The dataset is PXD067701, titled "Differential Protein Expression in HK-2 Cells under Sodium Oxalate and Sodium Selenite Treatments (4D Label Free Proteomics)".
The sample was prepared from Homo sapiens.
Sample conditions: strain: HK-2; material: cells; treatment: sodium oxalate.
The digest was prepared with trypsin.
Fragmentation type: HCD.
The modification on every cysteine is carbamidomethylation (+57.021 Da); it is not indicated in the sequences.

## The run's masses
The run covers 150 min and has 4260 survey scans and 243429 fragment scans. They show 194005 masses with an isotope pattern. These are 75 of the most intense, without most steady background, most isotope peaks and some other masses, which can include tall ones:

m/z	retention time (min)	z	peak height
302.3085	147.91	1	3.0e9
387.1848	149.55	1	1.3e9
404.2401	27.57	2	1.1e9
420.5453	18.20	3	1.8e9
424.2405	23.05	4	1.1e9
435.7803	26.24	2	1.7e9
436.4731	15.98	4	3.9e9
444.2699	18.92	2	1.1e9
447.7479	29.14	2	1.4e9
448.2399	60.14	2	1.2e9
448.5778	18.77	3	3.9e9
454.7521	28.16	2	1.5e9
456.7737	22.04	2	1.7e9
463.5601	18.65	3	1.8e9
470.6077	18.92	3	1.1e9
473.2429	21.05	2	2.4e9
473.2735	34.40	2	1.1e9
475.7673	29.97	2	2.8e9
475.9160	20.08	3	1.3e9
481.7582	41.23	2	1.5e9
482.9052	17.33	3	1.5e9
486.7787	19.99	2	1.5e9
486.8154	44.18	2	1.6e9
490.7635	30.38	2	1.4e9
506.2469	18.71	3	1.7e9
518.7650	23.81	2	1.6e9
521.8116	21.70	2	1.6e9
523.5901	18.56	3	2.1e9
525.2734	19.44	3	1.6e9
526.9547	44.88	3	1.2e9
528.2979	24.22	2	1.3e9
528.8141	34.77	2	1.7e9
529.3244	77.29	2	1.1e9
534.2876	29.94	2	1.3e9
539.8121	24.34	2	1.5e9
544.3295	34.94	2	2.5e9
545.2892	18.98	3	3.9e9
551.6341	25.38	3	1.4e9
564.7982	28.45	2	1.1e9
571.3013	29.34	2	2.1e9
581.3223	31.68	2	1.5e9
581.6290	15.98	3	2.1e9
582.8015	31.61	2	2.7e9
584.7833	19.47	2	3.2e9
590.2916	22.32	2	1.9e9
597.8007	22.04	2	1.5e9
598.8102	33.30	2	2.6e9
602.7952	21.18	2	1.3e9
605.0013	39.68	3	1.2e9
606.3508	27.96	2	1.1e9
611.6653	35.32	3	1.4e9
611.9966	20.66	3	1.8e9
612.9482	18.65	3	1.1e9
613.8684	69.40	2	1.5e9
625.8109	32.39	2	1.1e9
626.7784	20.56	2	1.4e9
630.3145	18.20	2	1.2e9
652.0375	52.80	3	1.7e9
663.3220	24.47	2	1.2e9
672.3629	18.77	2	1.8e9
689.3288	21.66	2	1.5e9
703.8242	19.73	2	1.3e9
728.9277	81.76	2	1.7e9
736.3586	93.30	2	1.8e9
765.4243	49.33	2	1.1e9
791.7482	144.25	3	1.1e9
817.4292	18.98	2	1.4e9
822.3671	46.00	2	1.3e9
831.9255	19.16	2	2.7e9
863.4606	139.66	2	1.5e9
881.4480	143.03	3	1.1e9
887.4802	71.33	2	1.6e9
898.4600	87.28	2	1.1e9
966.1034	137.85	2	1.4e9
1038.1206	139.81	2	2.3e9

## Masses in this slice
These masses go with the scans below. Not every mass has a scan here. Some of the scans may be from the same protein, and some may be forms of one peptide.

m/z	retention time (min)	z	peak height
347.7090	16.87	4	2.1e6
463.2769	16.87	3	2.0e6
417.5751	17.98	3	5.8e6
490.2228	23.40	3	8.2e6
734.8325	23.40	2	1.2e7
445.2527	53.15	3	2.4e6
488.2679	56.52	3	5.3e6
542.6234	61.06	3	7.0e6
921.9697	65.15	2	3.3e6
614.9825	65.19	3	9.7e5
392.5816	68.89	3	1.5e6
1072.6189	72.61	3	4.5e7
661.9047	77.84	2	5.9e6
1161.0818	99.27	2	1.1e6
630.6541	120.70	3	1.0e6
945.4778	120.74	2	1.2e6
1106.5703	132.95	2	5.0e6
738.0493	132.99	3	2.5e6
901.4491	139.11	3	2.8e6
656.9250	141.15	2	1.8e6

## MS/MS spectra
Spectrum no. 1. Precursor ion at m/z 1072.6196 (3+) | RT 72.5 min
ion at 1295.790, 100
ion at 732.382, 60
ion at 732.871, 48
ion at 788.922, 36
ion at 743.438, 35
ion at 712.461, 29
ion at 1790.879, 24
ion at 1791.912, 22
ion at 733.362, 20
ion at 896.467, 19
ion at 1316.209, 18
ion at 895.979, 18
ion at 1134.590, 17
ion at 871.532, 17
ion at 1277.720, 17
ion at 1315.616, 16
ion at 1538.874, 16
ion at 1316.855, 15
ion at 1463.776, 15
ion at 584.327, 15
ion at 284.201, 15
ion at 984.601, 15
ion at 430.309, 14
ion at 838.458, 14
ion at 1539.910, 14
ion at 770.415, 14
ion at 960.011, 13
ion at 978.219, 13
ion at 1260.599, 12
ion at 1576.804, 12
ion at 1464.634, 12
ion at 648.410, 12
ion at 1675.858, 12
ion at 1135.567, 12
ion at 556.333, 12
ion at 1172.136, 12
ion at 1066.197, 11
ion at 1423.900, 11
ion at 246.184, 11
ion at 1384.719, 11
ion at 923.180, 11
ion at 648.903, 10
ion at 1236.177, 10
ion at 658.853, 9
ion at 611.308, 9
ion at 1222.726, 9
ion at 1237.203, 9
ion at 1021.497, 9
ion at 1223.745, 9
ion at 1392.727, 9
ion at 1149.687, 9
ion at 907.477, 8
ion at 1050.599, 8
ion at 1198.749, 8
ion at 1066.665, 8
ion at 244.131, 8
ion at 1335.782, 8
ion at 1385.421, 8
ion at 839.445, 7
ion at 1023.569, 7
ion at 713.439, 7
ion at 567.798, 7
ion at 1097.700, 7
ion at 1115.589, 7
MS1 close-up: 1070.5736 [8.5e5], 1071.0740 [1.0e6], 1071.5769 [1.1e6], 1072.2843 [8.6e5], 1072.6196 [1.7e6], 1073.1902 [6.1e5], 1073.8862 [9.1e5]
Peaks accounted for:
788.92  b15++
907.48  b8
1463.78  b26++
1576.80  b15
Possible sequences:
#1 VQHVVQESPPAFLSGLAQRVCIQRKPLR via the M+2 peak | 0.30
#2 none of these | 0.70

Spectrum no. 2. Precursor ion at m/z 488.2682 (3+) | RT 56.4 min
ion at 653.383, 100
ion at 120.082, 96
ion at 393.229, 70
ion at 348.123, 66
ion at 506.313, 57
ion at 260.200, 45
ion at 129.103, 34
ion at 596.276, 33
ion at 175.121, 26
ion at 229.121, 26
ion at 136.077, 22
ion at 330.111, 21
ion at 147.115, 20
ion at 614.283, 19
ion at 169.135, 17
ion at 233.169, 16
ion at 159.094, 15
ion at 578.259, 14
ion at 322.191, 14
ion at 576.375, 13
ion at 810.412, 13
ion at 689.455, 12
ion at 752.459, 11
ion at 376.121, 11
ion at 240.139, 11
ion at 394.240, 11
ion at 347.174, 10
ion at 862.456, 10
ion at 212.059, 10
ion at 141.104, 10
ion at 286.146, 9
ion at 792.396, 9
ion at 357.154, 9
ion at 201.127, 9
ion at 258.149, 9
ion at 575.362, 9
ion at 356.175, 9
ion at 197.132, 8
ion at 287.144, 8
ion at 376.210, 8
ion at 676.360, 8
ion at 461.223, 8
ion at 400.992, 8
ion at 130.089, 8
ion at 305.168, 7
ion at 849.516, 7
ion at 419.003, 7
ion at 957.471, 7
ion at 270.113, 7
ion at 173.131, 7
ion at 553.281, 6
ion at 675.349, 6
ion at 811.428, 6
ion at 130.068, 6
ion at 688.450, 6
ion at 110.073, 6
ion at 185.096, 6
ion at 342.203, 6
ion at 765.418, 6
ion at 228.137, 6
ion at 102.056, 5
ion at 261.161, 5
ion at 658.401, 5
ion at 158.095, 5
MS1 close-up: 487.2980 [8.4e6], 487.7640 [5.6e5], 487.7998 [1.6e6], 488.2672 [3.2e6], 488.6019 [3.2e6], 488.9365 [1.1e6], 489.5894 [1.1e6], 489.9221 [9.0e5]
Peaks accounted for:
102.06  a1
120.08  immonium F
158.10  y1-NH3
169.14  int(PV-CO)
175.12  y1
185.10  int(SP)
197.13  int(PV)
233.17  int(FI-CO)
240.14  b2-H2O
258.15  b2
261.16  int(FI)
270.11  int(PDG)
305.17  y2-NH3
322.19  y2
347.17  b7-H2O++
356.18  b7++
393.23  y3
506.31  y4
596.28  b6-H2O
614.28  b6
653.38  y5
752.46  y6
792.40  b8-H2O
810.41  b8
849.52  y7
957.47  b9
Possible sequences:
#1 EKPDGSPVFIAFR | 0.99

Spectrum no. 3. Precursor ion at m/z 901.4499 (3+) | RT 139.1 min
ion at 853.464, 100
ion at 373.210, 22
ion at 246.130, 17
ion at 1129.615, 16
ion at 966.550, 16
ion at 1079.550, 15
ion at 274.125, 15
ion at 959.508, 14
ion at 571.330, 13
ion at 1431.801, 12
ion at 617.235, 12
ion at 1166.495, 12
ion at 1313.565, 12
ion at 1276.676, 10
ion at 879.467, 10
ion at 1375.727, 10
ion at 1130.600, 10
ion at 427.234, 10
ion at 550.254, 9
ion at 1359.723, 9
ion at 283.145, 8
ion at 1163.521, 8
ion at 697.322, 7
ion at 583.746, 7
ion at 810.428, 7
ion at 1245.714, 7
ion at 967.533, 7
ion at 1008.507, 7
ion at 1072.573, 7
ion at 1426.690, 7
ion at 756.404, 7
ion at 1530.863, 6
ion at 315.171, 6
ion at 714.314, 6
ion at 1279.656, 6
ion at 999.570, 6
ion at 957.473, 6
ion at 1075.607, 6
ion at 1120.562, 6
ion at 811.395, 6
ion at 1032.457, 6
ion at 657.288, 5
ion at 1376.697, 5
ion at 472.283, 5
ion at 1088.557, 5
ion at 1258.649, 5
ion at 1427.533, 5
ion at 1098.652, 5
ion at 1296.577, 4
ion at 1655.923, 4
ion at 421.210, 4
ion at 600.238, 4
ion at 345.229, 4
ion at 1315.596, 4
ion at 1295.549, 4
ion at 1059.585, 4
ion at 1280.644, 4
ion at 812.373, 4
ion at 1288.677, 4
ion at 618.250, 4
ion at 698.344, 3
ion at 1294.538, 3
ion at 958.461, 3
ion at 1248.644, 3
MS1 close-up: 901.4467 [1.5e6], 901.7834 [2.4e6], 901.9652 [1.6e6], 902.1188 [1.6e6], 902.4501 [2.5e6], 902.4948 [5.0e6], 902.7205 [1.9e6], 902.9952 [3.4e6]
Peaks accounted for:
246.13  a2
274.13  b2
283.15  int(PGQ)
345.23  y3
427.23  y8++
550.25  int(PPPEE)
571.33  y5
617.24  b6
756.40  y7
853.46  y8
966.55  y9
1120.56  y20-NH3++
1129.62  y10
1166.50  b11
1276.68  y11
1295.55  b12-H2O
1313.57  b12
Possible sequences:
#1 CLGN[Deamidated]GNPPPEEFLFYLPGQPEGIR | 0.70
#2 CLGNGN[Deamidated]PPPEEFLFYLPGQPEGIR | 0.15
#3 none of these | 0.15

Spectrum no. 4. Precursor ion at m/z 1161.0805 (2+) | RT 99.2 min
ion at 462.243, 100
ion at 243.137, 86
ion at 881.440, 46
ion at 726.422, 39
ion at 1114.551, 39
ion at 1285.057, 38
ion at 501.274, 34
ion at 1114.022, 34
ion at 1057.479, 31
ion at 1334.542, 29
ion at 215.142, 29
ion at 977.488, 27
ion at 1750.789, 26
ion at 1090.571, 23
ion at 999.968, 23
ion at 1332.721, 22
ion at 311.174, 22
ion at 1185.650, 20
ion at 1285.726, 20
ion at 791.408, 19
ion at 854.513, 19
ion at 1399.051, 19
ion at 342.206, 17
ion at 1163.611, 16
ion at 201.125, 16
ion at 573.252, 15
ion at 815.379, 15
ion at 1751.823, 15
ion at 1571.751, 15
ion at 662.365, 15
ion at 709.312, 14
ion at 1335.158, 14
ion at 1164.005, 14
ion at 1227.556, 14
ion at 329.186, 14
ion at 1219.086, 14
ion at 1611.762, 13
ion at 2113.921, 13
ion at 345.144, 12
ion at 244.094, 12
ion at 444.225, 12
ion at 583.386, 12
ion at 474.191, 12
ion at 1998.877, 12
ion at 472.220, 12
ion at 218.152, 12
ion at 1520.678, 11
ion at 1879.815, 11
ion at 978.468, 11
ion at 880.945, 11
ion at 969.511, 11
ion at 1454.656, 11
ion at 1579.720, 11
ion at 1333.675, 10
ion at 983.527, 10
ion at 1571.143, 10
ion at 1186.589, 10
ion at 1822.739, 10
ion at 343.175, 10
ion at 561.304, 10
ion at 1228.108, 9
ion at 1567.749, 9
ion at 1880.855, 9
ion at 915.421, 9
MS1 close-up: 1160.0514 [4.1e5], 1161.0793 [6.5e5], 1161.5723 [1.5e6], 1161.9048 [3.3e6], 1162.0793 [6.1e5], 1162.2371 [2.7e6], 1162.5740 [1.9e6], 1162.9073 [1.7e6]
Peaks accounted for:
201.13  b2
311.17  b3-H2O
329.19  b3
444.23  y4-H2O
462.24  y4
561.30  y5
662.37  y6
791.41  y7
977.49  y8
1090.57  y9
1185.65  y10-H2O
1332.72  y11
Possible sequences:
#1 VTQLEGNSCEILWETVPSMK | 0.99

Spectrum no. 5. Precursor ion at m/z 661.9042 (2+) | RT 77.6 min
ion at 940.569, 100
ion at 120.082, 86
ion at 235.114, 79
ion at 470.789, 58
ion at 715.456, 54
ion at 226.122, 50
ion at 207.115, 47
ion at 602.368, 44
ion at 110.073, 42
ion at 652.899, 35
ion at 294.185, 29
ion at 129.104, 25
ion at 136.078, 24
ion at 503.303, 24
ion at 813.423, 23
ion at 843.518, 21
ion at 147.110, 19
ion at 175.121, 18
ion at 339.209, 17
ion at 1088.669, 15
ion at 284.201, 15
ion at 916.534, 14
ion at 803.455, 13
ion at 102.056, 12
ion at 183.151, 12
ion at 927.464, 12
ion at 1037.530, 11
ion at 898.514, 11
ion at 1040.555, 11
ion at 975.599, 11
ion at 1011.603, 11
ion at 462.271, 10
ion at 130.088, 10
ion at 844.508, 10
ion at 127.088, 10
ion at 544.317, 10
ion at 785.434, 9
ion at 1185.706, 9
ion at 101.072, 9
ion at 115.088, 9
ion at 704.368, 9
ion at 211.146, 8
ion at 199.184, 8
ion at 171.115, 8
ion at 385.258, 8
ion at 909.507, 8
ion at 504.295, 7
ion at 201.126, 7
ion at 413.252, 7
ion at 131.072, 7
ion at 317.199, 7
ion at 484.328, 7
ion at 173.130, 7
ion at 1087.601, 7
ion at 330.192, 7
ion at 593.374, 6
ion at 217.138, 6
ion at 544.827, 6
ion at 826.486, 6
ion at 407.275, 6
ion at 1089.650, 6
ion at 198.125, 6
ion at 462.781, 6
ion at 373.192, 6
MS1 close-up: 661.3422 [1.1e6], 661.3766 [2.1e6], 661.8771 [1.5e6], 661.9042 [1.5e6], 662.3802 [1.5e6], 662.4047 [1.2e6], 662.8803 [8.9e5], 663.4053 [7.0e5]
Peaks accounted for:
102.06  immonium E
110.07  immonium H
120.08  immonium F
129.10  y1-H2O
130.09  y1-NH3
147.11  y1
294.19  y2
330.19  b3-H2O
407.28  y3
593.37  y11++
652.90  parent-H2O++
704.37  b7
785.43  b8-H2O
803.46  b8
898.51  b9-H2O
916.53  b9
975.60  y9
1011.60  b10-H2O
1088.67  y10
1185.71  y11
Possible sequences:
#1 HPLEGAVVIIFK | 0.99

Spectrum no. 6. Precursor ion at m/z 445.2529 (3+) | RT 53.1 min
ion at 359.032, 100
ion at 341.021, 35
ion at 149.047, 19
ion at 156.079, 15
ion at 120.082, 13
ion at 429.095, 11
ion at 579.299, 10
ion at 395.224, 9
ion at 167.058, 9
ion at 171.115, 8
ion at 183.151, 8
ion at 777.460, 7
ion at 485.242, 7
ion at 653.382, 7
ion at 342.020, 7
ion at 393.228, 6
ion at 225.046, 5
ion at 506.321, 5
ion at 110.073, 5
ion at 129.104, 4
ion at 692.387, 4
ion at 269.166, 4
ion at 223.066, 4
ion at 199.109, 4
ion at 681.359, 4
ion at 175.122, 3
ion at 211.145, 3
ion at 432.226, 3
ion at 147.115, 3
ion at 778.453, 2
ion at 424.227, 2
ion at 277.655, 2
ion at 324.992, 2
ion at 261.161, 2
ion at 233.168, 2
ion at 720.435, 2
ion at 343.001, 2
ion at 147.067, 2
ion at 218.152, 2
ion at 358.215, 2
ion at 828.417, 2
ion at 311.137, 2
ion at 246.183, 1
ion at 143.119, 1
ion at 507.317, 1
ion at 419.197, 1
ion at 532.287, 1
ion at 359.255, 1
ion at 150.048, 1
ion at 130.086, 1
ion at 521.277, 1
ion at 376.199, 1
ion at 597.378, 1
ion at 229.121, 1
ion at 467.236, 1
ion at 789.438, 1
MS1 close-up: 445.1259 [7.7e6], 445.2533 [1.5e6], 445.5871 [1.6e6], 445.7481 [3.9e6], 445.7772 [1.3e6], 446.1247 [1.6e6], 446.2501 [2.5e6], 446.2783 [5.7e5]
Against scan 2, this peptide measures about 129.05 Da lighter. The peaks in common include scan 2's y1, y3, y4 and y5. Shifted by that mass: that scan's b6 to 485.24 (b5 here), b8 to 681.36 (b7 here), b9 to 828.42 (b8 here).
Peaks accounted for:
120.08  immonium F
175.12  y1
376.20  y3-NH3
393.23  y3
467.24  b5-H2O
485.24  b5
506.32  y4
653.38  y5
681.36  b7
828.42  b8
Possible sequences:
#1 KPDGSPVFIAFR | 0.65
#2 none of these | 0.35

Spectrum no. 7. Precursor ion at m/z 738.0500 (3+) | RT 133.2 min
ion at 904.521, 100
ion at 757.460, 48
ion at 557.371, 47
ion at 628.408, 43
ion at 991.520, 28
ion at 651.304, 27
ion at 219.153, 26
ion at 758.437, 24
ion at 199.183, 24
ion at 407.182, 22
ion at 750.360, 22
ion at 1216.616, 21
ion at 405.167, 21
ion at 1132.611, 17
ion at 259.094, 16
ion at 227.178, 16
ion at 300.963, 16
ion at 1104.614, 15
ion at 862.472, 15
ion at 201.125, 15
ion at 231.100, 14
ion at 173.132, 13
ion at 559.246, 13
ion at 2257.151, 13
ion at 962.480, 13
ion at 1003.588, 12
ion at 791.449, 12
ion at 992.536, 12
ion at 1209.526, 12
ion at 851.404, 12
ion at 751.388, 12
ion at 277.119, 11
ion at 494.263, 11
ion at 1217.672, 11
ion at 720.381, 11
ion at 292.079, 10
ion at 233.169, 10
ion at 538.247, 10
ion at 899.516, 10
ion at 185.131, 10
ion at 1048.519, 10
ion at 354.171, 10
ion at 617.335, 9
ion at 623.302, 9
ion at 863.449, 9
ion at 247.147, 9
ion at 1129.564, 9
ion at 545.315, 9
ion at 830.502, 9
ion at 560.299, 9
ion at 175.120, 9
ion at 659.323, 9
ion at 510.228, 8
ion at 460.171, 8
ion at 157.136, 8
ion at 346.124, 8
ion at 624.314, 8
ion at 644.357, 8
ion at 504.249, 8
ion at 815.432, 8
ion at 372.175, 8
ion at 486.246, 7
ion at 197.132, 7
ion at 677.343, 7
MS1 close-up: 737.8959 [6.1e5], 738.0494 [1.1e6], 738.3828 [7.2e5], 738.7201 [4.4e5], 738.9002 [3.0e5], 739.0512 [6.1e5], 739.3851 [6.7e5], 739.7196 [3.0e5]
Peaks accounted for:
219.15  a2
247.15  b2
346.12  int(TED)
405.17  int(CML)
407.18  b3
460.17  int(TEDN)
557.37  y5
628.41  y6
651.30  b5
750.36  b6
757.46  y7
904.52  y8
1003.59  y9
1209.53  b10
Possible sequences:
#1 FVCMLVTEDNVFEAPTIVK | 0.99

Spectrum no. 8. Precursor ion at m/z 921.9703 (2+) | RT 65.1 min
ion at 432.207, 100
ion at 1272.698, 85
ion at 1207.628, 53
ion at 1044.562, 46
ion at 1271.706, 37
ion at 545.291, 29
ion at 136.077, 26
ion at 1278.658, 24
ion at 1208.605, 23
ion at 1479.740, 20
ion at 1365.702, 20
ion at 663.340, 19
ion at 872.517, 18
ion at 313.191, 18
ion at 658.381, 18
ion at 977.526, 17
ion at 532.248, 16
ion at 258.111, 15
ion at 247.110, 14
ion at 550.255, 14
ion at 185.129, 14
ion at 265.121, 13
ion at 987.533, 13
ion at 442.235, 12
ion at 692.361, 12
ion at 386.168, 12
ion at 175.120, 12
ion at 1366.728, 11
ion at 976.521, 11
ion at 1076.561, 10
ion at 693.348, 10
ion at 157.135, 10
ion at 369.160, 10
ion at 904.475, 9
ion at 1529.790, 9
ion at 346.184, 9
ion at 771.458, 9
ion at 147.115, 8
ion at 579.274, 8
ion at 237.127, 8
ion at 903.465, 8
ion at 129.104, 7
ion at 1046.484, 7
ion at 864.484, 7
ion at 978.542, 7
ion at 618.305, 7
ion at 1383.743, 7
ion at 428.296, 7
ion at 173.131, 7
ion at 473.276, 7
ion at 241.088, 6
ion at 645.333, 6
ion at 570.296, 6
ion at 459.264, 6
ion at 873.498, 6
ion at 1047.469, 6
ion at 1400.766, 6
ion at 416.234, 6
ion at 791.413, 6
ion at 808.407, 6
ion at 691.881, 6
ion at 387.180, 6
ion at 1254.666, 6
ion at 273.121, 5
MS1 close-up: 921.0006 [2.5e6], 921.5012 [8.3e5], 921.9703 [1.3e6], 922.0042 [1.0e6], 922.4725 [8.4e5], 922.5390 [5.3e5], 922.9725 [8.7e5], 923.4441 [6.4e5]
Peaks accounted for:
136.08  immonium Y
175.12  y1
237.13  a2
247.11  b2-H2O
265.12  b2
273.12  int(NSA)
346.18  b3-H2O
432.21  y3
545.29  y4
618.31  b6-H2O
658.38  y5
771.46  y6
872.52  y7
987.53  y8
1044.56  y9
1207.63  y10
1278.66  y11
1365.70  y12
1479.74  y13
Possible sequences:
#1 YTVNSAYGDTIIIPCR | 0.99

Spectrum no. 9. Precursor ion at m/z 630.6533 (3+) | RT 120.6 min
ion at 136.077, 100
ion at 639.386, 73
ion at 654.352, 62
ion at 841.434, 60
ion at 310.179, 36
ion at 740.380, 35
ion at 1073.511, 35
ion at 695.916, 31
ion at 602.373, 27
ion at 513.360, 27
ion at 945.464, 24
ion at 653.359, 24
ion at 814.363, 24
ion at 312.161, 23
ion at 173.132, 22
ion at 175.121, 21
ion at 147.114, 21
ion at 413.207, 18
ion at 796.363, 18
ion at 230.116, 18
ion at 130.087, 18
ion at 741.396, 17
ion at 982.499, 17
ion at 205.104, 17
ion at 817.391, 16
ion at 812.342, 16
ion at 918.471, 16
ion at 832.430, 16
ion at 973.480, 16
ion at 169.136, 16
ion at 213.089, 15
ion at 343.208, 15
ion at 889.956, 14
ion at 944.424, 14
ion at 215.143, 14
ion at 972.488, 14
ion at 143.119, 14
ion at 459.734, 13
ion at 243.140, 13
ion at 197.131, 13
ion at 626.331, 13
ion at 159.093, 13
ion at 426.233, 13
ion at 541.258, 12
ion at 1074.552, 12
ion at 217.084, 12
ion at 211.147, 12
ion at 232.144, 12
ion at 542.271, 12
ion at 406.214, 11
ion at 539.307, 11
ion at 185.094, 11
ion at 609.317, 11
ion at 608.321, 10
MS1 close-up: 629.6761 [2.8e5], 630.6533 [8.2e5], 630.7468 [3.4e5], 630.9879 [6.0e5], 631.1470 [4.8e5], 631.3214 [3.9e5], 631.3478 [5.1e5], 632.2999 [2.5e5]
Peaks accounted for:
130.09  y1-NH3
136.08  immonium Y
147.11  y1
169.14  int(PV-CO)
185.09  a2
197.13  int(PV)
213.09  b2
215.14  int(TL)
230.12  int(TQ)
310.18  y2
312.16  b3
413.21  b4
541.26  b5
653.36  y5
654.35  b6
740.38  y6
841.43  y7
918.47  b8
972.49  y8
1073.51  y9
Possible sequences:
#1 DPVTQLYTMTSTLEYK | 0.99

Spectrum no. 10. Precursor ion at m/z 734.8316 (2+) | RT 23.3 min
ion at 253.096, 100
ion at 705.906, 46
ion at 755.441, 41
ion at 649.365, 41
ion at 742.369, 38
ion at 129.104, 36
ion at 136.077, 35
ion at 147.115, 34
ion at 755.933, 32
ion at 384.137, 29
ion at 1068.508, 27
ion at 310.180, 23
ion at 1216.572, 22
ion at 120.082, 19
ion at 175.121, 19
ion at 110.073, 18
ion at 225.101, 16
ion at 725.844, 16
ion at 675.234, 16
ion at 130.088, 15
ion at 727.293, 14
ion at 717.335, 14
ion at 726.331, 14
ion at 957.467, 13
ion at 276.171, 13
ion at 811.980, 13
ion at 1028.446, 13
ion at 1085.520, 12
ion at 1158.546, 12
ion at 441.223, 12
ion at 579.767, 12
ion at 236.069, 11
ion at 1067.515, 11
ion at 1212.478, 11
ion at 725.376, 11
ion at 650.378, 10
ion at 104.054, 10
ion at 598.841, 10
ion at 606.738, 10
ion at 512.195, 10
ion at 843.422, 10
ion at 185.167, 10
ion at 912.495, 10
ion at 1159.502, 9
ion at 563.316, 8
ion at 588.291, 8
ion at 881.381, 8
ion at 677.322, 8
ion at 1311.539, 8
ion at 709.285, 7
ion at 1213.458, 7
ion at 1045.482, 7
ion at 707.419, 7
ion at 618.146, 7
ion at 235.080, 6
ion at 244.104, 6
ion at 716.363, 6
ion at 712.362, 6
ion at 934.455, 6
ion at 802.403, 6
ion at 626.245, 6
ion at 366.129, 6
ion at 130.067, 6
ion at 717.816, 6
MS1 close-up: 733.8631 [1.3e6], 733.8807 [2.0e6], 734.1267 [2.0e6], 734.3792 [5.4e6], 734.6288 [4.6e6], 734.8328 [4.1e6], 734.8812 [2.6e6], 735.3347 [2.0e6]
Peaks accounted for:
104.05  immonium M
110.07  immonium H
120.08  immonium F
129.10  y1-H2O
130.09  y1-NH3
136.08  immonium Y
147.12  y1
225.10  a2
253.10  b2
310.18  y2
366.13  b3-H2O
384.14  b3
441.22  y3
512.20  b4
588.29  y4
626.25  b5
677.32  y11++
709.29  b6-H2O
727.29  b6
742.37  y6
843.42  y7
881.38  b8
957.47  y8
1028.45  b9
1067.52  y9-H2O
1068.51  y9-NH3
1085.52  y9
1216.57  y10
Possible sequences:
#1 DHMQNTPGFMYK | 0.99

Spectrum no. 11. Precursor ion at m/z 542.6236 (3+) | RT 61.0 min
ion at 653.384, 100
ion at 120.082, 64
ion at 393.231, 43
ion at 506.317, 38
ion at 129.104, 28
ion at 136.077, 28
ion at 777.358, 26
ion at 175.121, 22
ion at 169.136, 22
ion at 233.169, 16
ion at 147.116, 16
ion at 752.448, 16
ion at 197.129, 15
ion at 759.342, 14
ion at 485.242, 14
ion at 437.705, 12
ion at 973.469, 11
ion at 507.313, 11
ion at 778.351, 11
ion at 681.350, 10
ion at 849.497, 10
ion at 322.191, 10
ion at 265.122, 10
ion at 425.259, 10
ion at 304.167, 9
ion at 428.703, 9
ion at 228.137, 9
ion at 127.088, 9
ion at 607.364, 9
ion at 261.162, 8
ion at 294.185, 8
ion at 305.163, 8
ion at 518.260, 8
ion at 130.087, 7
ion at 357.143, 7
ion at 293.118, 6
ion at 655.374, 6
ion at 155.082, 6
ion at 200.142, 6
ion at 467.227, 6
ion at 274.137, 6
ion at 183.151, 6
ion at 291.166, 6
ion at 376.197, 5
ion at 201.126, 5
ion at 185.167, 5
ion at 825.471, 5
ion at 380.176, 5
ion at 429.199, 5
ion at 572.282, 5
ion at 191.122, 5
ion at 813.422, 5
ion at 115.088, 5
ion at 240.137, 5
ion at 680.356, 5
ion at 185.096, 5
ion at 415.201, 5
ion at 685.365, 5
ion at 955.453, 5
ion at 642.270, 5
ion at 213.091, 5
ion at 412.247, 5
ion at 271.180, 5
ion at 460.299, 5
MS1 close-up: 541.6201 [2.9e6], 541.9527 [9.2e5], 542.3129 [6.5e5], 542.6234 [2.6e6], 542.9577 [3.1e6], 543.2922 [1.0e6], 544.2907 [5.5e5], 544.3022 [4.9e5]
Compared with scan 2, the neutral mass is about 163.07 Da heavier. Recurring here: scan 2's y1, y2, y3, y4, y5, y6 and y7. Moved by the same mass, divided by the ion's charge: that scan's b6 to 777.36 (b7 here), b7++ to 437.71 (b8++ here), b8 to 973.47 (b9 here).
Peaks accounted for:
120.08  immonium F
136.08  immonium Y
169.14  int(PV-CO)
175.12  y1
185.10  int(SP)
197.13  int(PV)
213.09  int(PD)
233.17  int(FI-CO)
261.16  int(FI)
265.12  a2
293.12  b2
305.16  y2-NH3
322.19  y2
357.14  int(PDGS)
376.20  y3-NH3
380.18  b7-H2O++
393.23  y3
425.26  y7++
428.70  b8-H2O++
429.20  b8-NH3++
437.71  b8++
506.32  y4
518.26  b4
653.38  y5
752.45  y6
759.34  b7-H2O
777.36  b7
849.50  y7
955.45  b9-H2O
973.47  b9
Possible sequences:
#1 YEKPDGSPVFIAFR | 0.99

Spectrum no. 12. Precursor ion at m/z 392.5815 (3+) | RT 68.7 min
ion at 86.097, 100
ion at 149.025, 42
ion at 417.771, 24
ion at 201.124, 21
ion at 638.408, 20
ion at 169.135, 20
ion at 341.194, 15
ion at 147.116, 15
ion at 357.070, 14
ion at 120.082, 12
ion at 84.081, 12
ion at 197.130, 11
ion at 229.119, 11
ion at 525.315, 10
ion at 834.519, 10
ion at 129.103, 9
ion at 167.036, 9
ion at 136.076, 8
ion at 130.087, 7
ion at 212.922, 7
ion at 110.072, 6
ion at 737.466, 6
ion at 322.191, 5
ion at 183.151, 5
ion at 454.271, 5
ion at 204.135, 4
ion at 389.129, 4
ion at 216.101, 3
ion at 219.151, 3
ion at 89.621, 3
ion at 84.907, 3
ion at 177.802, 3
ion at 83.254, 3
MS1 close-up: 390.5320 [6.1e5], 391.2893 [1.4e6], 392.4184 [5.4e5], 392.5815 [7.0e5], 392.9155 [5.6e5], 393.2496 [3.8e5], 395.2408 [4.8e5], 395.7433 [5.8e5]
Peaks accounted for:
84.08  immonium K-NH3
86.10  immonium L/I
110.07  immonium H
129.10  y1-H2O
130.09  y1-NH3
147.12  y1
169.14  int(PV-CO)
197.13  int(PV)
201.12  a2
204.14  y2
229.12  b2
341.19  y3
417.77  y8++
454.27  y4
525.32  y5
638.41  y6
737.47  y7
834.52  y8
Possible sequences:
#1 IDLPVLAIHGK | 0.99

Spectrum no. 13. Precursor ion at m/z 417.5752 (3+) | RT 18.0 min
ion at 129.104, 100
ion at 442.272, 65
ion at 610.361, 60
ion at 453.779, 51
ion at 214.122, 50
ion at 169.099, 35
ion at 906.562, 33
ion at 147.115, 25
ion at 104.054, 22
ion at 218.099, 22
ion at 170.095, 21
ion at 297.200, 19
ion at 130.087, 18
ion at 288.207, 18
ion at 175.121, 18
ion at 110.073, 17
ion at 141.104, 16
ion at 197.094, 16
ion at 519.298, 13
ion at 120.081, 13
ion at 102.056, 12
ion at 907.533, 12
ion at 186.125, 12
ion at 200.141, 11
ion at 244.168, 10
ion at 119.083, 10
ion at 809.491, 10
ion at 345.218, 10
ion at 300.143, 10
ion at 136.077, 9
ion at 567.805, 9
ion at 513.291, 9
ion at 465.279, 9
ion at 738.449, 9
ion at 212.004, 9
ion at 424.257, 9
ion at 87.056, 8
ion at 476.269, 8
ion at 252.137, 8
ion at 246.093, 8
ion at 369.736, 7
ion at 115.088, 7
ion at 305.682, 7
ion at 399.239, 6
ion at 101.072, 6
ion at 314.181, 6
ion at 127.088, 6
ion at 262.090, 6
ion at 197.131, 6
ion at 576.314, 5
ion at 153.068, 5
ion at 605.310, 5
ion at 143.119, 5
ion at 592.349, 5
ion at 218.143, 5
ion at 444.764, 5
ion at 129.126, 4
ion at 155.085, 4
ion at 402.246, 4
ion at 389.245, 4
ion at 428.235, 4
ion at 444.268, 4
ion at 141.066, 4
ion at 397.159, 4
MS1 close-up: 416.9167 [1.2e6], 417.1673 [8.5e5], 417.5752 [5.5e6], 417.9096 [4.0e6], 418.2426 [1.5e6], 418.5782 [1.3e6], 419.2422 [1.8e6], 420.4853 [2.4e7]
Peaks accounted for:
87.06  immonium N
104.05  immonium M
129.10  y1-H2O
130.09  y1-NH3
141.10  int(PA-CO)
147.12  y1
169.10  int(PA)
186.13  a2
197.09  b2-NH3
200.14  int(AK)
214.12  b2
218.10  int(NM-CO)
246.09  int(NM)
300.14  int(MPA)
305.68  y6++
345.22  y3
369.74  y7++
424.26  y4-H2O
428.24  int(MPAK)
442.27  y4
444.76  y9-H2O++
453.78  y9++
519.30  y10++
567.81  y11-NH3++
576.31  y11++
592.35  y6-H2O
610.36  y6
738.45  y7
809.49  y8
906.56  y9
Possible sequences:
#1 VNMPAKPAPPTK | 0.99

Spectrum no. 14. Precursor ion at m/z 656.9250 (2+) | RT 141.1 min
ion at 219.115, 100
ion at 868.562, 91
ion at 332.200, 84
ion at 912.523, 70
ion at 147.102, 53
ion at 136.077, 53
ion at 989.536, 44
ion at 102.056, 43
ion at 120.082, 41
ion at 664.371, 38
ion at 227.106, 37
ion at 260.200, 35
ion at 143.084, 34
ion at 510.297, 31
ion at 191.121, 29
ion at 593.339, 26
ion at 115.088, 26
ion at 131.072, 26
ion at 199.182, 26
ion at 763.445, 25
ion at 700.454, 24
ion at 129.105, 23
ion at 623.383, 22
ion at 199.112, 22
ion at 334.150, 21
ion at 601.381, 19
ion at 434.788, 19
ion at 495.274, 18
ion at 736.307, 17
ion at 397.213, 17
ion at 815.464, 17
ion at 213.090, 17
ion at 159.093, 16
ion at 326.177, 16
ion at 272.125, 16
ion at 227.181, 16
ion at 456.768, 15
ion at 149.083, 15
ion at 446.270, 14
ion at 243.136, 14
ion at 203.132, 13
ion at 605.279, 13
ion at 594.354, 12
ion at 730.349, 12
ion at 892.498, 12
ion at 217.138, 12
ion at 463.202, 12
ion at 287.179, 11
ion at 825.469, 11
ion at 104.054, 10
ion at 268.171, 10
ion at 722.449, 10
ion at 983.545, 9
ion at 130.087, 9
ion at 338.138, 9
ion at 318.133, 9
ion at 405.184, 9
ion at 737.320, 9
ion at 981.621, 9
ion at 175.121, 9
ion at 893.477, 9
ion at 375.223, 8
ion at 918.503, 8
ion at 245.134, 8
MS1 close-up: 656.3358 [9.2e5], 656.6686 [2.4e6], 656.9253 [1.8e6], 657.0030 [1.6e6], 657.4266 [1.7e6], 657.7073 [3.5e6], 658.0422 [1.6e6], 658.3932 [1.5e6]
Peaks accounted for:
102.06  immonium E
120.08  immonium F
130.09  y1-NH3
191.12  a2
219.12  b2
332.20  b3
601.38  y5
700.45  y6
868.56  y8
981.62  y9
Possible sequences:
#1 AFLIPAVELIVK | 0.50
#2 none of these | 0.50

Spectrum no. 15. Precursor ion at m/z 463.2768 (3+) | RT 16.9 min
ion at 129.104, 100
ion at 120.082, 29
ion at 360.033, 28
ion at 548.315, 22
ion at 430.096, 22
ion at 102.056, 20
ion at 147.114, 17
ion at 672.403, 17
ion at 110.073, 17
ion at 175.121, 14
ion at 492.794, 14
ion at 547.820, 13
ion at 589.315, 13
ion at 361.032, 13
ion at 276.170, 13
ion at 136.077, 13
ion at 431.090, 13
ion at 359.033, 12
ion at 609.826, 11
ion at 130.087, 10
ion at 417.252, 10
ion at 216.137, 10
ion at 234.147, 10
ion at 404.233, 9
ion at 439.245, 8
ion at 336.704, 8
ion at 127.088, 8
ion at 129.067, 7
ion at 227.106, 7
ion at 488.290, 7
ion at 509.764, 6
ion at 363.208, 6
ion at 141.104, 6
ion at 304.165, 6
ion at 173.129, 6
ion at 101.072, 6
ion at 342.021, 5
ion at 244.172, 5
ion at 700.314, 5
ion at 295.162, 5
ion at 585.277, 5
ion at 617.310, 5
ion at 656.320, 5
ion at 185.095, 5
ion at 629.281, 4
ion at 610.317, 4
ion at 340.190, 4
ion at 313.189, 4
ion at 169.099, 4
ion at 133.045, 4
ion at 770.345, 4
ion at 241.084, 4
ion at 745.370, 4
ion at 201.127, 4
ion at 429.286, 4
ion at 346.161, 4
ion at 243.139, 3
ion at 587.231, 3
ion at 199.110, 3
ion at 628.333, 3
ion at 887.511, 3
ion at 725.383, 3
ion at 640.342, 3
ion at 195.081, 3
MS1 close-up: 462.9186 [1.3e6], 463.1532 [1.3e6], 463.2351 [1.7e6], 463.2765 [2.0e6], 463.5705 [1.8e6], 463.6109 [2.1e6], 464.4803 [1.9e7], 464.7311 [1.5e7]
Peaks accounted for:
101.07  immonium Q
102.06  immonium E
120.08  immonium F
129.10  y1-H2O
130.09  y1-NH3
147.11  y1
216.14  y2-H2O
234.15  y2
276.17  b2
313.19  int(PSK)
336.70  y6++
340.19  int(PEI)
404.23  b3
492.79  y9++
547.82  y10-H2O++
548.32  y10-NH3++
672.40  y6
Possible sequences:
#1 FKQPSKPEIVSK | 0.99

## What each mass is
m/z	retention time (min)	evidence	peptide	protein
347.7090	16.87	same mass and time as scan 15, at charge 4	FKQPSKPEIVSK	ALCAM
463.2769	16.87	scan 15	FKQPSKPEIVSK	ALCAM
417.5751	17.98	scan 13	VNMPAKPAPPTK	CKAP5
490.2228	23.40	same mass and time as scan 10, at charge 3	DHMQNTPGFMYK	DDX18
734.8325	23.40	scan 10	DHMQNTPGFMYK	DDX18
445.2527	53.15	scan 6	KPDGSPVFIAFR (uncertain)	ALCAM, if the peptide is right
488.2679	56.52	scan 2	EKPDGSPVFIAFR	ALCAM
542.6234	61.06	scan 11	YEKPDGSPVFIAFR	ALCAM
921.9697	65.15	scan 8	YTVNSAYGDTIIIPCR	ALCAM
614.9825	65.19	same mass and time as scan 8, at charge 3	YTVNSAYGDTIIIPCR	ALCAM
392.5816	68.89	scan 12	IDLPVLAIHGK	DDX18
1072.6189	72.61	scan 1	VQHVVQESPPAFLSGLAQRVCIQRKPLR via the M+2 peak (only a guess)	ERCC2, if the peptide is right
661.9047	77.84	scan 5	HPLEGAVVIIFK	ALCAM
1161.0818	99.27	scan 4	VTQLEGNSCEILWETVPSMK	FNDC3B
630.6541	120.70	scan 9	DPVTQLYTMTSTLEYK	ALCAM
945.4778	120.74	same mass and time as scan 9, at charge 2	DPVTQLYTMTSTLEYK	ALCAM
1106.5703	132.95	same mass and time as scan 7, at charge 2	FVCMLVTEDNVFEAPTIVK	ALCAM
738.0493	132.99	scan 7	FVCMLVTEDNVFEAPTIVK	ALCAM
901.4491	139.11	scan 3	CLGN[Deamidated]GNPPPEEFLFYLPGQPEGIR (site uncertain)	ALCAM
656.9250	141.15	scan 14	AFLIPAVELIVK (uncertain)	DDX18, if the peptide is right

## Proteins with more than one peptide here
- Scans 2, 3, 5, 7, 8, 9, 11 and 15: 8 peptides of CD166 antigen (ALCAM, Q13740). These scans cover residues 29-44, 58-71, 111-129, 131-142, 178-189, 193-208 and 270-293 of its 583 residues. Scan 6 may belong here too.
- Scans 10 and 12: 2 peptides of ATP-dependent RNA helicase DDX18 (DDX18, Q9NVP1). These scans cover residues 314-325 and 448-458 of its 670 residues. Scan 14 may belong here too.